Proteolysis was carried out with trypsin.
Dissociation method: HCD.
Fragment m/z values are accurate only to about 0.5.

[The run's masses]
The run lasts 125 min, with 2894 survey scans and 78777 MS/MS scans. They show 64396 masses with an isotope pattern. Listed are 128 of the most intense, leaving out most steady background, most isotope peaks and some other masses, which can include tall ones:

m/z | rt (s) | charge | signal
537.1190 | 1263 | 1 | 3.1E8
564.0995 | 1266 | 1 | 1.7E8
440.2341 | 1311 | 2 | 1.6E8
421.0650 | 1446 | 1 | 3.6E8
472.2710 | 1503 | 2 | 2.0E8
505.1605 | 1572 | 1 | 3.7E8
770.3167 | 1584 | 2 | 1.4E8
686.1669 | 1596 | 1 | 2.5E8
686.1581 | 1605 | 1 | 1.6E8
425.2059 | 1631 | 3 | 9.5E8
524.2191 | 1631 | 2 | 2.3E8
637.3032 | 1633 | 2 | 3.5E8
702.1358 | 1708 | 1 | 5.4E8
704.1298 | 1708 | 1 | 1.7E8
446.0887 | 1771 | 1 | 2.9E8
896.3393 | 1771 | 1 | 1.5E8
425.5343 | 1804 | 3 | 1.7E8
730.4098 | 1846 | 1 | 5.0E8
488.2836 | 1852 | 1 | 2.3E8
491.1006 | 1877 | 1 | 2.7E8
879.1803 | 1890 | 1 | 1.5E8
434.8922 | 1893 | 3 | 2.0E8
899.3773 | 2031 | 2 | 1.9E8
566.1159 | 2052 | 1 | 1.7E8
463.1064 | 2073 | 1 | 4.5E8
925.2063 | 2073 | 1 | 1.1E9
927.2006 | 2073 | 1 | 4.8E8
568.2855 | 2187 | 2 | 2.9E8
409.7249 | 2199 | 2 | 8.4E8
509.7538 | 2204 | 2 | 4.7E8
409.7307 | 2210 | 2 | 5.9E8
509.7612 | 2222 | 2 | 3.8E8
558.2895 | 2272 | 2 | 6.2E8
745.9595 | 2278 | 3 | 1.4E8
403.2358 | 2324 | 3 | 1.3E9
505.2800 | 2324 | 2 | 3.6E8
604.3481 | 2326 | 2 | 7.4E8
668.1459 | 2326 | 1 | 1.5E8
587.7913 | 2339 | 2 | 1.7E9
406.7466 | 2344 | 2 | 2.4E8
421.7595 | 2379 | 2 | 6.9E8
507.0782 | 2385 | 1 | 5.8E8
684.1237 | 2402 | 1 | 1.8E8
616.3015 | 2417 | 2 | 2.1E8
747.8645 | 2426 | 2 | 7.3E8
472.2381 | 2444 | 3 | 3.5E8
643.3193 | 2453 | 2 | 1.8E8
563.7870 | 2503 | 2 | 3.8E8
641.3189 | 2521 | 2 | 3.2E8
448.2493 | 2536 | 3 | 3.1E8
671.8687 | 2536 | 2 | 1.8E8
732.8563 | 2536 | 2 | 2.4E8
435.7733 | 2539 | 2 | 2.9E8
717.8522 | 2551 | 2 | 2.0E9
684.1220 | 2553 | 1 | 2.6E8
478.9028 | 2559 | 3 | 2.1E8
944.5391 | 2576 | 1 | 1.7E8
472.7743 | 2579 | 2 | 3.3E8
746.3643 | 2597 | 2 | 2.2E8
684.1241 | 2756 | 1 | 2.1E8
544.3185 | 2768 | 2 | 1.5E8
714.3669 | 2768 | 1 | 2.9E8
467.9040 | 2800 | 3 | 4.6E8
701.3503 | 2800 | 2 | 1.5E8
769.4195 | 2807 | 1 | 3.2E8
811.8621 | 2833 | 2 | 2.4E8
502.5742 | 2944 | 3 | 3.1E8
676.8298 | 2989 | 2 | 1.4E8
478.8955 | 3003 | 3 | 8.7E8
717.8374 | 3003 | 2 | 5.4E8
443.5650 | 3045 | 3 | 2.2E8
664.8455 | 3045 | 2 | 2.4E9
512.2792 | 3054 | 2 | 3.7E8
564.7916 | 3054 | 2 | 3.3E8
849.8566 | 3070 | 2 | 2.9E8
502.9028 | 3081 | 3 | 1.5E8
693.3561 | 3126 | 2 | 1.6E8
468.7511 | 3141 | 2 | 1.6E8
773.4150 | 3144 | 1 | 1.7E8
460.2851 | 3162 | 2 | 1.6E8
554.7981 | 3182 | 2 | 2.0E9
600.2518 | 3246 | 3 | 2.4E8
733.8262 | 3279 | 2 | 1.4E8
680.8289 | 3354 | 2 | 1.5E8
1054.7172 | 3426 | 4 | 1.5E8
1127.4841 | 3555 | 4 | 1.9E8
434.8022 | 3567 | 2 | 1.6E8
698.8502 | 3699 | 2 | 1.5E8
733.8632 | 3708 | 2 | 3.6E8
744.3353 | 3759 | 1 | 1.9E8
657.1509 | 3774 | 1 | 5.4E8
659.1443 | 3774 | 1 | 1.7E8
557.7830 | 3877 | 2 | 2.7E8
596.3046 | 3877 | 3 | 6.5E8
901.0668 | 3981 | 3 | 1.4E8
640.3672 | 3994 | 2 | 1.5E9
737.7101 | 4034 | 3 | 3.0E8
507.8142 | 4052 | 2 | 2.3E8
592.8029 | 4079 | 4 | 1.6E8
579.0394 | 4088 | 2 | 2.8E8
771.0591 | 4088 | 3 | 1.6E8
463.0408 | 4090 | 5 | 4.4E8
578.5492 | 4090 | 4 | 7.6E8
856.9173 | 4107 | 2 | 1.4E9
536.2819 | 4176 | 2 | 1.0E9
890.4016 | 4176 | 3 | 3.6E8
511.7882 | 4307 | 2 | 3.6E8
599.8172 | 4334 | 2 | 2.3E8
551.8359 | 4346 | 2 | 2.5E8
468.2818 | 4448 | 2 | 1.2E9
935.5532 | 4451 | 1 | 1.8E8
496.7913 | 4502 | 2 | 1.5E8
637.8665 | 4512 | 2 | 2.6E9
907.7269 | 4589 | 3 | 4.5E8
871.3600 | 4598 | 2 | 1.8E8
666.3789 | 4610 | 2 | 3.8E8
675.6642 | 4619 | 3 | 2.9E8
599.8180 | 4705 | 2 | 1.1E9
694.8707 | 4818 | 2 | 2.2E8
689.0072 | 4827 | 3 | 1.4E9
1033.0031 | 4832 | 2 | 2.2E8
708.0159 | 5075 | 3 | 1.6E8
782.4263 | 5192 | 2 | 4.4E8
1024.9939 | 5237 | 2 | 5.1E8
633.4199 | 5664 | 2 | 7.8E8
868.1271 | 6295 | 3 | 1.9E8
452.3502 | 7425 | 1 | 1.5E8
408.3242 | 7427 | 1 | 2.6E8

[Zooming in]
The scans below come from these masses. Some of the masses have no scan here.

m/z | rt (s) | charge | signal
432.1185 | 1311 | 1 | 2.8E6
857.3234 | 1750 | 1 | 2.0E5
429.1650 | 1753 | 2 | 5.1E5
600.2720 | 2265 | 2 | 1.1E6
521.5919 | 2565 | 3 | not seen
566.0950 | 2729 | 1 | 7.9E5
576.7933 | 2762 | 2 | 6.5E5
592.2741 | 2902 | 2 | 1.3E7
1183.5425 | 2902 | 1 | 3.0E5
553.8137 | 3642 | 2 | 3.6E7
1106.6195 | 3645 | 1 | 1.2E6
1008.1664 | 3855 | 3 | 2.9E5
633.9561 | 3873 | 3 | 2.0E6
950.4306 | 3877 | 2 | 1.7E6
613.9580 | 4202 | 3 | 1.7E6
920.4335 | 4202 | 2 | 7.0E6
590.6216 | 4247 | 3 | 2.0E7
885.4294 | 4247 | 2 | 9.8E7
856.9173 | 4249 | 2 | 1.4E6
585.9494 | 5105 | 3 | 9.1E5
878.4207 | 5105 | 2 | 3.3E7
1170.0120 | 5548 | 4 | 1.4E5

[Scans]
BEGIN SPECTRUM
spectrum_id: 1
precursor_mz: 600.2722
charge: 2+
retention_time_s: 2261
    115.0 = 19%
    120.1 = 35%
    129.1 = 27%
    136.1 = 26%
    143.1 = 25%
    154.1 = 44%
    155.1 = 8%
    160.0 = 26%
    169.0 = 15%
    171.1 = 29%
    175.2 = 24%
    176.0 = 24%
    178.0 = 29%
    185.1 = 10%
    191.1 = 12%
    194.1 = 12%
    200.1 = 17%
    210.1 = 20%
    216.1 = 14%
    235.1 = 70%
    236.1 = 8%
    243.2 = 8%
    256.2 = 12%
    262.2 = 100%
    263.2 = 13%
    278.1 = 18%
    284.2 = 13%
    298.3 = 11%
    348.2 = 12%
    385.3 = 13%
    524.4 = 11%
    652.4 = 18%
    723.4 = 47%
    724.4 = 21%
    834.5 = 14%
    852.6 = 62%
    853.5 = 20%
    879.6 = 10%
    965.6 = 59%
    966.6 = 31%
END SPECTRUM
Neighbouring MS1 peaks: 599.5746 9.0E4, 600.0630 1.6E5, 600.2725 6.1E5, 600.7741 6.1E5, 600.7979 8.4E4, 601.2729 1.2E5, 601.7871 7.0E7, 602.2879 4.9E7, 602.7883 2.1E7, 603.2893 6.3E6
Top candidate: SM(+15.99)LEAQFDSR (confidence 99%)
Identified fragments: imm. F (120.1), y1 (175.2), b2 (235.1), y2 (262.2), b3 (348.2), y4 (524.4), y5 (652.4), y6 (723.4), y6 iso1 (724.4), y7 (852.6), y7 iso1 (853.5), y8 (965.6), y8 iso1 (966.6)

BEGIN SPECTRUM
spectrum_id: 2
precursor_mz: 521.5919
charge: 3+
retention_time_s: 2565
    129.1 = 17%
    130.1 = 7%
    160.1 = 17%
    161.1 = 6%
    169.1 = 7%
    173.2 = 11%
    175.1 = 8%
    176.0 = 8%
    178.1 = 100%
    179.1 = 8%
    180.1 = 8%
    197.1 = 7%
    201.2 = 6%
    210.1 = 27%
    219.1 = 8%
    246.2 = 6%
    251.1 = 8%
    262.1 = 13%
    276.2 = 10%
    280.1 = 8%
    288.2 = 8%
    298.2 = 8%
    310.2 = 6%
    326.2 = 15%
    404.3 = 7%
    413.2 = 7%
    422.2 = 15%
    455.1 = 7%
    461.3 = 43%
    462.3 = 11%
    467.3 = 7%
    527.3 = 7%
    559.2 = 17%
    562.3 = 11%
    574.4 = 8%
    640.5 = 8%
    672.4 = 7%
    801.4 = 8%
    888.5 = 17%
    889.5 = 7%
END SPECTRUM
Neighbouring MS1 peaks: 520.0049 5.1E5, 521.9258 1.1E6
Top candidate: KGAFASLSELHC(+57.02)DK (confidence 99%)
Identified fragments: y1-18 or b3^2 (129.1), b2-17 (169.1), y2 (262.1), y4^2 (280.1), b4 (404.3), y3 (422.2), y4 (559.2), b6 (562.3), y5 (672.4), y6 (801.4), y7 (888.5), y7 iso1 (889.5)

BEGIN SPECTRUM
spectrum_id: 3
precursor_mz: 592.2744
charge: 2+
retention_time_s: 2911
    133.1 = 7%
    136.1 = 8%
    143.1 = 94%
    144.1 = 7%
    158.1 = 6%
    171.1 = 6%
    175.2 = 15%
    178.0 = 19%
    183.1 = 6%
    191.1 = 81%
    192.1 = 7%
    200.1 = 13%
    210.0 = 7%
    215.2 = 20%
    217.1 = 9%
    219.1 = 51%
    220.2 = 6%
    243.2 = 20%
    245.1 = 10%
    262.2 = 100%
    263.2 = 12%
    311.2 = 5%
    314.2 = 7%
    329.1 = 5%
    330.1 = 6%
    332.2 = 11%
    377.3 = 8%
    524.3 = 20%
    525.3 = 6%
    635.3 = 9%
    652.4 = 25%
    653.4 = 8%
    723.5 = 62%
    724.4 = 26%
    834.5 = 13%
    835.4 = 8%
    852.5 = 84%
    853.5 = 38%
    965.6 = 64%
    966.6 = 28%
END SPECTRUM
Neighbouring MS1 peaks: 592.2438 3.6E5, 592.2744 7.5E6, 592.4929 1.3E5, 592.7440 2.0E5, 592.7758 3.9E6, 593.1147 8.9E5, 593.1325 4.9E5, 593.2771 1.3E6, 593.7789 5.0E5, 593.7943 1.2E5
Compared with scan 1, the neutral mass is about 16.00 Da lighter. Recurring here: scan 1's y1, y2, y4, y5, y6, y7 and y8. Moved by the same mass: that scan's b2 to 219.1, b3 to 332.2.
Top candidate: SMLEAQFDSR (confidence 99%)
Identified fragments: y1-17 (158.1), y1 (175.2), a2 (191.1), b2 (219.1), y2-17 (245.1), y2 (262.2), b3-18 (314.2), b3 (332.2), y3 (377.3), y4 (524.3), y4 iso1 (525.3), y5-17 (635.3), y5 (652.4), y5 iso1 (653.4), y6 (723.5), y6 iso1 (724.4), y7-18 (834.5), y7 (852.5), y7 iso1 (853.5), y8 (965.6), y8 iso1 (966.6)

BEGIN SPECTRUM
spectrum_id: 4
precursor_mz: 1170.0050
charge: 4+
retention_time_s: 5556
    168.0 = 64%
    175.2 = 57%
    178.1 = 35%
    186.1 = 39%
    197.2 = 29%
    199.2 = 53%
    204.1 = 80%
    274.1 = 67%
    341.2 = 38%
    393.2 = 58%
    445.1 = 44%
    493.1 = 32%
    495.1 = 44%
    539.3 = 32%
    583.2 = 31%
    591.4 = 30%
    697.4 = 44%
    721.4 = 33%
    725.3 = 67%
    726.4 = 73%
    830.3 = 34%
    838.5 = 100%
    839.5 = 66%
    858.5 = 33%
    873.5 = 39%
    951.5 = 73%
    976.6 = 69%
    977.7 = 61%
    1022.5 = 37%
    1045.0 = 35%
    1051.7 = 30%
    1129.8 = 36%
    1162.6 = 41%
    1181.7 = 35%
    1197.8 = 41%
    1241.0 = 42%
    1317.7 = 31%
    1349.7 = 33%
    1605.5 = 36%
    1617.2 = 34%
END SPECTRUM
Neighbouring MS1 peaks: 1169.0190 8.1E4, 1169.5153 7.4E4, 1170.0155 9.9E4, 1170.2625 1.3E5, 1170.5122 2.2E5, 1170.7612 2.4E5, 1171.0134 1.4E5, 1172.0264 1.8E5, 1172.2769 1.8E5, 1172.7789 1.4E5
Top candidate: none found

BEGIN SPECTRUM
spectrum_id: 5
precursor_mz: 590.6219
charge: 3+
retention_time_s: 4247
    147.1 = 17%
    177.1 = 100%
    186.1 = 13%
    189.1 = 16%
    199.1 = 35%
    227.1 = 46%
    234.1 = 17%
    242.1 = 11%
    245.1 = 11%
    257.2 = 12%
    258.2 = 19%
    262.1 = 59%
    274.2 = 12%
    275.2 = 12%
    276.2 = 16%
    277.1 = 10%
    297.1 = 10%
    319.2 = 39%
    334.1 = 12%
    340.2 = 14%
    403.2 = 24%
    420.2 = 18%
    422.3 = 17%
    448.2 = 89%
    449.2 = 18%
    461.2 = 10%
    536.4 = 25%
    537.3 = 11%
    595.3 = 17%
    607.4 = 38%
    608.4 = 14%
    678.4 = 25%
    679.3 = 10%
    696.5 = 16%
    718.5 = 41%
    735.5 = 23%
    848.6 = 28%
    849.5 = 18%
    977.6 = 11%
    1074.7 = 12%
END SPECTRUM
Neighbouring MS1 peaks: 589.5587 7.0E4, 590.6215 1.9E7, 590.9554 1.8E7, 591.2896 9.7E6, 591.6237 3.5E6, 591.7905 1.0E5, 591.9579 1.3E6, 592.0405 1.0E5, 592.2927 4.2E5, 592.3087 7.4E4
Top candidate: (+57.02)-FGGEFTPELQANFQK (confidence 75%)
Identified fragments: y1 (147.1), a1 (177.1), a2 (234.1), y2-18 (257.2), y2-17 (258.2), b2 (262.1), y2 (275.2), b3 (319.2), a4 (420.2), y3 (422.3), b4 (448.2), b4 iso1 (449.2), y4 (536.4), y4 iso1 (537.3), b5 (595.3), y5 (607.4), y5 iso1 (608.4), b6-18 (678.4), b6-18 iso1 (679.3), b6 (696.5), y6 (735.5), y7 (848.6), y7 iso1 (849.5), y8 (977.6), y9 (1074.7)

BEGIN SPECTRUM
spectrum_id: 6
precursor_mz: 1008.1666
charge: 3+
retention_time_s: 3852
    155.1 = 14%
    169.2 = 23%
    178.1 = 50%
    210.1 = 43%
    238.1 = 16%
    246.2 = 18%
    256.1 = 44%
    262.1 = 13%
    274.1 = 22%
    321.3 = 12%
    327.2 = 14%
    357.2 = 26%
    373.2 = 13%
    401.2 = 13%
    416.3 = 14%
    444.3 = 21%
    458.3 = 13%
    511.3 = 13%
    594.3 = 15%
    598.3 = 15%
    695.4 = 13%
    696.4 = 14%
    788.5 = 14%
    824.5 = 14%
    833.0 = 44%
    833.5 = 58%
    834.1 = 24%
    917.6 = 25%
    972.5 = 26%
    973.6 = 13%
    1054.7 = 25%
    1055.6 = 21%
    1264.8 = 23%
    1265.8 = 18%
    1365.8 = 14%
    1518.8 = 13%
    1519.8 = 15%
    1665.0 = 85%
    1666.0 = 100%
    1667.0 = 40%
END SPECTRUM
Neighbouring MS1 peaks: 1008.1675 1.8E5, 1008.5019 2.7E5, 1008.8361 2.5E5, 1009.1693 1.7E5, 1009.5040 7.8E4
Top candidate: ATTPASTTASDVAAIPSDTPLHEENEGIVK (confidence 90%)
Identified fragments: b2-18 (155.1), y2 or a3 (246.2), b3-18 (256.1), b3 (274.1), y4 (416.3), b6-18 (511.3), y7 (788.5), y15^2 (833.0), y8 (917.6), y9 (1054.7), y9 iso1 (1055.6), y11 (1264.8), y11 iso1 (1265.8), y12 (1365.8), y15 (1665.0), y15 iso1 (1666.0)

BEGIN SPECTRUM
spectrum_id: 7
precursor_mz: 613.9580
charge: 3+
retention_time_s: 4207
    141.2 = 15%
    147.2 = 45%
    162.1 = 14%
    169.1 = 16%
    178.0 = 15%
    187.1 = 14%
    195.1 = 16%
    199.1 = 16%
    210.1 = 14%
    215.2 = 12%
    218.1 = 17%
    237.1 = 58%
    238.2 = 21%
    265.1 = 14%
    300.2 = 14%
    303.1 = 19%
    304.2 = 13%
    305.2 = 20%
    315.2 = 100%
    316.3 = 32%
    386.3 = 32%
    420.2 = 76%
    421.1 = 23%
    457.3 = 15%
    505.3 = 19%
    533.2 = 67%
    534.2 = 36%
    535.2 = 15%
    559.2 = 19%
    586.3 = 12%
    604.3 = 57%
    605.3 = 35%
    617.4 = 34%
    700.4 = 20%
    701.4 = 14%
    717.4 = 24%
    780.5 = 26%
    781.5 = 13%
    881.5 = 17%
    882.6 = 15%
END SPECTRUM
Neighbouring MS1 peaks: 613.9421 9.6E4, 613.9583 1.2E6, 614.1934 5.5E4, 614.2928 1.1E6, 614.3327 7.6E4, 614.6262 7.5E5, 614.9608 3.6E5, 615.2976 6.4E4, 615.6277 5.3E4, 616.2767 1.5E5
Top candidate: (+57.02)-SC(+57.02)DLALLETYC(+57.02)AAPAK (confidence 90%)
Identified fragments: y1 (147.2), y2 (218.1), b2 (305.2), y3 (315.2), y4 (386.3), b3 (420.2), b3 iso1 (421.1), y5 (457.3), a4 (505.3), b4 (533.2), b5-18 (586.3), b5 (604.3), y6 (617.4), b6 (717.4), y7 (780.5), y7 iso1 (781.5), y8 (881.5)

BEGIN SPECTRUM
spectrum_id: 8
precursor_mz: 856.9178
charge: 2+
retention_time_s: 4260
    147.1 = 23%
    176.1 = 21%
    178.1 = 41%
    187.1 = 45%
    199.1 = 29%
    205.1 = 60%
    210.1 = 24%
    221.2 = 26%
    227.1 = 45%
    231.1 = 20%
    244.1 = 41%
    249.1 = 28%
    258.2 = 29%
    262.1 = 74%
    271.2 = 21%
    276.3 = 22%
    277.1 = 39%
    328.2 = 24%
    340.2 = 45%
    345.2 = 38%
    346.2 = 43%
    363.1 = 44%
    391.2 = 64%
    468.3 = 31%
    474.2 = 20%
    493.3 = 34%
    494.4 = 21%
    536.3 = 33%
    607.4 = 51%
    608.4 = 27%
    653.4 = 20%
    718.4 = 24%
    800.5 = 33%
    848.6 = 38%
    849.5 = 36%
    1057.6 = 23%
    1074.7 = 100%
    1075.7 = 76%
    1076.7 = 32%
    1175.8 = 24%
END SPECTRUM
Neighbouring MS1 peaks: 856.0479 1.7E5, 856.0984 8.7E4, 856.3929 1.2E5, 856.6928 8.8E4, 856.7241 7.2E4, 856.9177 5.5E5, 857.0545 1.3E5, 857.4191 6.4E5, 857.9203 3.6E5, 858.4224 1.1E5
Top candidate: FGGEFTPELQANFQK (confidence 99%)
Identified fragments: y1 (147.1), b2-18 (187.1), b2 (205.1), b3-18 (244.1), y2-17 (258.2), b3 (262.1), b4 (391.2), y4 (536.3), y5 (607.4), y5 iso1 (608.4), b7-18 or y6-17 (718.4), y9-17 (1057.6), y9 (1074.7), y9 iso1 (1075.7), y10 (1175.8)

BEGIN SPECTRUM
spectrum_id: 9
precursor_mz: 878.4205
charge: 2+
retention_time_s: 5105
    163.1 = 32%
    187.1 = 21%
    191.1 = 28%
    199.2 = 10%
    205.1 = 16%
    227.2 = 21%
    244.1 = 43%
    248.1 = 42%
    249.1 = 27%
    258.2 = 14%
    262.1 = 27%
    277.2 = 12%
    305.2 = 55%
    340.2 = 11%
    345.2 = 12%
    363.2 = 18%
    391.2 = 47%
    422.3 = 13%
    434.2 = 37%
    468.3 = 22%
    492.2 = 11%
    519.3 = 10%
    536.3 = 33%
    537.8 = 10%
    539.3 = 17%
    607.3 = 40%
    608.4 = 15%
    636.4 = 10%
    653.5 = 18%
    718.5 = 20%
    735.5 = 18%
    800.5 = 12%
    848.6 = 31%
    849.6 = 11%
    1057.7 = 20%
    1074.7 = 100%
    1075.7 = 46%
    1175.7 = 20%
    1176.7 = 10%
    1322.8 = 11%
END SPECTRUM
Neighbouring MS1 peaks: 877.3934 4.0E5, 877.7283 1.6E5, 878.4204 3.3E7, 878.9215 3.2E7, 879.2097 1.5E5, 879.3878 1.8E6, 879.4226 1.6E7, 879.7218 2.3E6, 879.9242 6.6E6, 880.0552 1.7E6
Against scan 8, this peptide measures about 43.01 Da heavier. Recurring here: scan 8's y4, y5, y9 and y10. Moved by the same mass: scan 8's b2 to 248.1, b3 to 305.2, b4 to 434.2.
Top candidate: (+43.01)-FGGEFTPELQANFQK (confidence 90%)
Identified fragments: a1 (163.1), b1 (191.1), b2 (248.1), y2-17 (258.2), a3 (277.2), b3 (305.2), y3 (422.3), b4 (434.2), y4-17 (519.3), y4 (536.3), y9^2 (537.8), y5 (607.3), y5 iso1 (608.4), y6-17 (718.5), y6 (735.5), y7 (848.6), y7 iso1 (849.6), y9-17 (1057.7), y9 (1074.7), y9 iso1 (1075.7), y10 (1175.7), y10 iso1 (1176.7), y11 (1322.8)

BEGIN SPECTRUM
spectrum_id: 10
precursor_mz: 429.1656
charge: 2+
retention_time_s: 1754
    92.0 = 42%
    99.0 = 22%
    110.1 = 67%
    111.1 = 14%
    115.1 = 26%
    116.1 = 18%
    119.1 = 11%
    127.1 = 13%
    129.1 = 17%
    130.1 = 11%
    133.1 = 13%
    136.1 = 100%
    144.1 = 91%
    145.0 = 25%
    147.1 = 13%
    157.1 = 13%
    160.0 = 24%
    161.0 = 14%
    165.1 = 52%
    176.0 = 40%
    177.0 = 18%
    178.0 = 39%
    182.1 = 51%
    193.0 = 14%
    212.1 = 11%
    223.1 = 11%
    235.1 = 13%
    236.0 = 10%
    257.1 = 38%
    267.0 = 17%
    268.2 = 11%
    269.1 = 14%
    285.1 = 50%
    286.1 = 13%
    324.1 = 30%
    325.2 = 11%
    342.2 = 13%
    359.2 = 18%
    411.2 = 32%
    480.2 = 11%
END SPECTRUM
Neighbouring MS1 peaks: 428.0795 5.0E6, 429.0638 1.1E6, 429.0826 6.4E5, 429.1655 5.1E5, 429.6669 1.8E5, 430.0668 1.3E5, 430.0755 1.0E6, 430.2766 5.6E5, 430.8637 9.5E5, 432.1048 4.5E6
Top candidate: HFGC(+57.02)SSY (confidence 95%)
Identified fragments: imm. Y (136.1), y1 (182.1), a2 (257.1), b2-18 (267.0), y2 (269.1), b2 (285.1), b3-18 (324.1), b3 (342.2)

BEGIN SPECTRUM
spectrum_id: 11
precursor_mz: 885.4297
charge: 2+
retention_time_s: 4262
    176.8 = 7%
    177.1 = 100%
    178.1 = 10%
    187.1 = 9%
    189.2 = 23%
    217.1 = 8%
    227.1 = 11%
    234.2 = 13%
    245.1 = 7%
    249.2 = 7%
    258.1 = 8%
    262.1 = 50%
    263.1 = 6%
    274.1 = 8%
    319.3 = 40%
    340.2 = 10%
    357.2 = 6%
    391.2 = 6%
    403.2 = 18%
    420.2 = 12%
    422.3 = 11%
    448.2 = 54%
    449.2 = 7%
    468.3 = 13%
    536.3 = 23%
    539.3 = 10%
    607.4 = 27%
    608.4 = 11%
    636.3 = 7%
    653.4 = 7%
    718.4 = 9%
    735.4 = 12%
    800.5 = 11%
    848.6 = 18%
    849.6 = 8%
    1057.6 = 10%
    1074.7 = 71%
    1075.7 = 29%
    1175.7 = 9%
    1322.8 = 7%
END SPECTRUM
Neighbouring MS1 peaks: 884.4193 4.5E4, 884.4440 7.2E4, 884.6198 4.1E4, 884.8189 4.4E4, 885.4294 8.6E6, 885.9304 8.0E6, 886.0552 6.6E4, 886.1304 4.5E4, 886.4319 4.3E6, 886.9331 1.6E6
Against scan 8, the neutral mass is about 57.02 Da heavier. Recurring here: scan 8's y4, y5, y9 and y10. Moved by the same mass: that scan's b2 to 262.1, b3 to 319.3, b4 to 448.2.
Top candidate: (+57.02)-FGGEFTPELQANFQK (confidence 75%)
Identified fragments: a1 (177.1), a2 (234.2), b2-17 (245.1), y2-17 (258.1), b2 (262.1), b3 (319.3), a4 (420.2), y3 (422.3), b4 (448.2), b4 iso1 (449.2), y4 (536.3), y5 (607.4), y5 iso1 (608.4), y6-17 (718.4), y6 (735.4), y7 (848.6), y7 iso1 (849.6), y9-17 (1057.6), y9 (1074.7), y9 iso1 (1075.7), y10 (1175.7), y11 (1322.8)

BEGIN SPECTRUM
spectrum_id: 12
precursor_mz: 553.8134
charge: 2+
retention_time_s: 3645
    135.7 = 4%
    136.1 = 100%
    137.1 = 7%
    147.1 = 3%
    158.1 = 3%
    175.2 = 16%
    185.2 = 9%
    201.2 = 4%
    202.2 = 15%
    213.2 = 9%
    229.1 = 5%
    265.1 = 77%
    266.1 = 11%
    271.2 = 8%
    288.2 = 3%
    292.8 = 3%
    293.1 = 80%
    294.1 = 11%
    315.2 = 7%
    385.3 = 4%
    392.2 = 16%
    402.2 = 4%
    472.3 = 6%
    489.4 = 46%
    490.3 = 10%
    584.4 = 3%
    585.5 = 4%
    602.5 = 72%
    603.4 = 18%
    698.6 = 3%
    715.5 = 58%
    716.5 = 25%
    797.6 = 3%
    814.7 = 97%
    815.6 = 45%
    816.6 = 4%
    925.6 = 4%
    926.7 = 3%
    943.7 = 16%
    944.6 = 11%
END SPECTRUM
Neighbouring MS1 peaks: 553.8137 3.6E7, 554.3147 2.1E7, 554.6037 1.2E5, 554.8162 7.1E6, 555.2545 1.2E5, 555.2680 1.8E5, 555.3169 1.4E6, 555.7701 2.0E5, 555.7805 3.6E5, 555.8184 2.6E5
Top candidate: YEVLISNLR (confidence 99%)
Identified fragments: y1-17 (158.1), y1 (175.2), a2 (265.1), y2-17 (271.2), y2 (288.2), y5-18^2 (292.8), b2 (293.1), y3-17 (385.3), b3 (392.2), y3 (402.2), y4 (489.4), y4 iso1 (490.3), y5-18 (584.4), y5-17 (585.5), y5 (602.5), y5 iso1 (603.4), y6-17 (698.6), y6 (715.5), y6 iso1 (716.5), y7-17 (797.6), y7 (814.7), y7 iso1 (815.6), y8-18 (925.6), y8 (943.7), y8 iso1 (944.6)

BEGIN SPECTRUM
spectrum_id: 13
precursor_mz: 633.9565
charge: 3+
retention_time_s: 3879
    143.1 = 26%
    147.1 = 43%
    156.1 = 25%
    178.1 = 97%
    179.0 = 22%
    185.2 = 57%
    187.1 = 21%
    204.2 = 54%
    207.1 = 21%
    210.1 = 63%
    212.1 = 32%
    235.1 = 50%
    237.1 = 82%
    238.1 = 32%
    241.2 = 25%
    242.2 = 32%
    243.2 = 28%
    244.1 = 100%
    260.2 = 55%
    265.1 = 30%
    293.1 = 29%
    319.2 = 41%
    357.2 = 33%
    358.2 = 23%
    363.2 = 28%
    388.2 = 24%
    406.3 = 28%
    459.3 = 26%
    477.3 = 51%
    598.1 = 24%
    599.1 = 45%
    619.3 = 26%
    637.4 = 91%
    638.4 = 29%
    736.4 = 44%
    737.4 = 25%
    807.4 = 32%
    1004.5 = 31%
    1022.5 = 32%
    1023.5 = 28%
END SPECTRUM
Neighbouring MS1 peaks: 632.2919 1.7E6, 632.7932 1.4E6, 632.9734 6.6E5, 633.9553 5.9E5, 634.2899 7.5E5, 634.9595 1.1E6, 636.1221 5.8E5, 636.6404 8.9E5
Top candidate: AGDFIC(+57.02)TLGGTAVC(+57.02)GTDGK (confidence 98%)
Identified fragments: y1 (147.1), y2-17 or b4-18^2 (187.1), y2 (204.2), b3 (244.1), y3 (319.2), a4 (363.2), b9-18^2 or y5-18 (459.3), y5 (477.3), y6 (637.4), y6 iso1 (638.4), y7 (736.4), y7 iso1 (737.4), y8 (807.4), y11 (1022.5)

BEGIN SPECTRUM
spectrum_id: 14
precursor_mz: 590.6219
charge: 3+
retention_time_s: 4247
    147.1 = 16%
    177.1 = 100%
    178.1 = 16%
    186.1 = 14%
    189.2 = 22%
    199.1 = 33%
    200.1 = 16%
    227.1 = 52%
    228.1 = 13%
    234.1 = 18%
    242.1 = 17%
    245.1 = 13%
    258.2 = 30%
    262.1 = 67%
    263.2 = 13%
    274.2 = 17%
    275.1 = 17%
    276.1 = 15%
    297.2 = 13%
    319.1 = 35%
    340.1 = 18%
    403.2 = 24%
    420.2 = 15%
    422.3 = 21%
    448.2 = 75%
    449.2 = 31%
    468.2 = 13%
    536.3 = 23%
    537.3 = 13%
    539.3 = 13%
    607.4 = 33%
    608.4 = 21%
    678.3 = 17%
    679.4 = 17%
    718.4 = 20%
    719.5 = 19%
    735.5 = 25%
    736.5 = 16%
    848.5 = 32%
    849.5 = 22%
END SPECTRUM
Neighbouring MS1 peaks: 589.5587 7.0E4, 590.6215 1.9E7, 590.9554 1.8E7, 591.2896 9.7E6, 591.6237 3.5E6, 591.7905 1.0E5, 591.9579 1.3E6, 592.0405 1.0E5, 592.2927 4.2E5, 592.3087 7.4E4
Compared with scan 8, the neutral mass is about 57.02 Da heavier. The peaks in common include that scan's y1, y4 and y5. Moved by the same mass: scan 8's b2 to 262.1, b3 to 319.1, b4 to 448.2.
Top candidate: (+57.02)-FGGEFTPELQANFQK (confidence 75%)
Identified fragments: y1 (147.1), a1 (177.1), a2 (234.1), y2-17 (258.2), b2 (262.1), b3 (319.1), a4 (420.2), y3 (422.3), b4 (448.2), b4 iso1 (449.2), y4 (536.3), y5 (607.4), b6-18 (678.3), y6 (735.5), y6 iso1 (736.5), y7 (848.5), y7 iso1 (849.5)

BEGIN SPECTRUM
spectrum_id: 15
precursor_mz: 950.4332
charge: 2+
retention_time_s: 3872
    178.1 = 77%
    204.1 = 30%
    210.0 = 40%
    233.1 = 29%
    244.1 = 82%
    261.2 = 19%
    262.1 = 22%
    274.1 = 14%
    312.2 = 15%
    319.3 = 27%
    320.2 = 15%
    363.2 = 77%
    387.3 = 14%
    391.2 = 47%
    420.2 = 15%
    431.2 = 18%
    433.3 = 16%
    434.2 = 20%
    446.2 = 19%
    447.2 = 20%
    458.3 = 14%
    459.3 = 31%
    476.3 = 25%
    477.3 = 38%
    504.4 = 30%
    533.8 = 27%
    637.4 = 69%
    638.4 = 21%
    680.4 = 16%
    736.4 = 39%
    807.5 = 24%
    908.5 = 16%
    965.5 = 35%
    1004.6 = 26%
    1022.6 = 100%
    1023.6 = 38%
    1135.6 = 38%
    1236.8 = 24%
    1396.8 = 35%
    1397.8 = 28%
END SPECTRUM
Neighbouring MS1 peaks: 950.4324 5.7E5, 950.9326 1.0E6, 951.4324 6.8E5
The same neutral mass as scan 13, in a different charge state and at about the same time. The peaks in common include scan 13's b3, y2, y3, y5, y6, y7, y8 and y11.
Top candidate: AGDFIC(+57.02)TLGGTAVC(+57.02)GTDGK (confidence 99%)
Identified fragments: y2 (204.1), b3 (244.1), y3 (319.3), a4 (363.2), b4 (391.2), y4 (420.2), y5-18 (459.3), a5 (476.3), y5 (477.3), b5 (504.4), y6 (637.4), y6 iso1 (638.4), y7 (736.4), y8 (807.5), y9 (908.5), y10 (965.5), y11-18 (1004.6), y11 (1022.6), y11 iso1 (1023.6), y12 (1135.6), y13 (1236.8), y14 (1396.8), y14 iso1 (1397.8)

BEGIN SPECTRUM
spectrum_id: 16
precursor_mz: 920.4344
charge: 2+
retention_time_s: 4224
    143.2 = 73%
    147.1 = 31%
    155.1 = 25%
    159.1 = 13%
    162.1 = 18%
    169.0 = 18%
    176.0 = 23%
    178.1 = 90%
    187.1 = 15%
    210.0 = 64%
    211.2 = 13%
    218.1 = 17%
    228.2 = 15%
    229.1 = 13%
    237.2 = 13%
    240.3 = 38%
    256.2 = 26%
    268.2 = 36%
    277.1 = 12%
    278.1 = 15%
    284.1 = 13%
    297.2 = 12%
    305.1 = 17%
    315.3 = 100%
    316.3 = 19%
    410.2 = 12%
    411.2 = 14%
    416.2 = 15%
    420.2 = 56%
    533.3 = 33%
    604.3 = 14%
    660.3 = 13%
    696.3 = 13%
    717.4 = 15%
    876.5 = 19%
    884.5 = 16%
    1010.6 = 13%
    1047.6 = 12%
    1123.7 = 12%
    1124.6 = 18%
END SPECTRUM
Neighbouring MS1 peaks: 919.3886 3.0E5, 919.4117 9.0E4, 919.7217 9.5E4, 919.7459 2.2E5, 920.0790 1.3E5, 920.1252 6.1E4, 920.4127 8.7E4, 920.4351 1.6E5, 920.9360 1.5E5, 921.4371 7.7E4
The same neutral mass as scan 7, in a different charge state and at about the same time. Shared peaks include that scan's b2, b3, b4, b5, b6, y1, y2 and y3.
Top candidate: (+57.02)-SC(+57.02)DLALLETYC(+57.02)AAPAK (confidence 75%)
Identified fragments: y1 (147.1), y2 (218.1), a2 (277.1), y3-18 (297.2), b2 (305.1), y3 (315.3), b3 (420.2), b4 (533.3), b5 (604.3), b6 (717.4), y9 (1010.6), y10 (1123.7)

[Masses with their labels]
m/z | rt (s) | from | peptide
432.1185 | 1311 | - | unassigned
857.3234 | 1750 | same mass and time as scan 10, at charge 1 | HFGC(+57.02)SSY
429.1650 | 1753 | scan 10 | HFGC(+57.02)SSY
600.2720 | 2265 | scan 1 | SM(+15.99)LEAQFDSR
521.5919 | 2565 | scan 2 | KGAFASLSELHC(+57.02)DK
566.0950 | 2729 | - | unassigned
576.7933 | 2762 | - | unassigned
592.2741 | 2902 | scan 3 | SMLEAQFDSR
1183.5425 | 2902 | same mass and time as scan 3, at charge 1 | SMLEAQFDSR
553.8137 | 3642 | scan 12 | YEVLISNLR
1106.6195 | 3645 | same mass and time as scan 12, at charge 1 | YEVLISNLR
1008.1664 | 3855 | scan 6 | ATTPASTTASDVAAIPSDTPLHEENEGIVK
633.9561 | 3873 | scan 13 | AGDFIC(+57.02)TLGGTAVC(+57.02)GTDGK
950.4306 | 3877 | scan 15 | AGDFIC(+57.02)TLGGTAVC(+57.02)GTDGK
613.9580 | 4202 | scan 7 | (+57.02)-SC(+57.02)DLALLETYC(+57.02)AAPAK
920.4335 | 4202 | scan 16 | (+57.02)-SC(+57.02)DLALLETYC(+57.02)AAPAK (uncertain)
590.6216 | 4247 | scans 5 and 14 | (+57.02)-FGGEFTPELQANFQK (uncertain)
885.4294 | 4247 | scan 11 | (+57.02)-FGGEFTPELQANFQK (uncertain)
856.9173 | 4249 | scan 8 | FGGEFTPELQANFQK
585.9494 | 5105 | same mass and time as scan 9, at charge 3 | (+43.01)-FGGEFTPELQANFQK
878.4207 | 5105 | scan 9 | (+43.01)-FGGEFTPELQANFQK
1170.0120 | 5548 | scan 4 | unassigned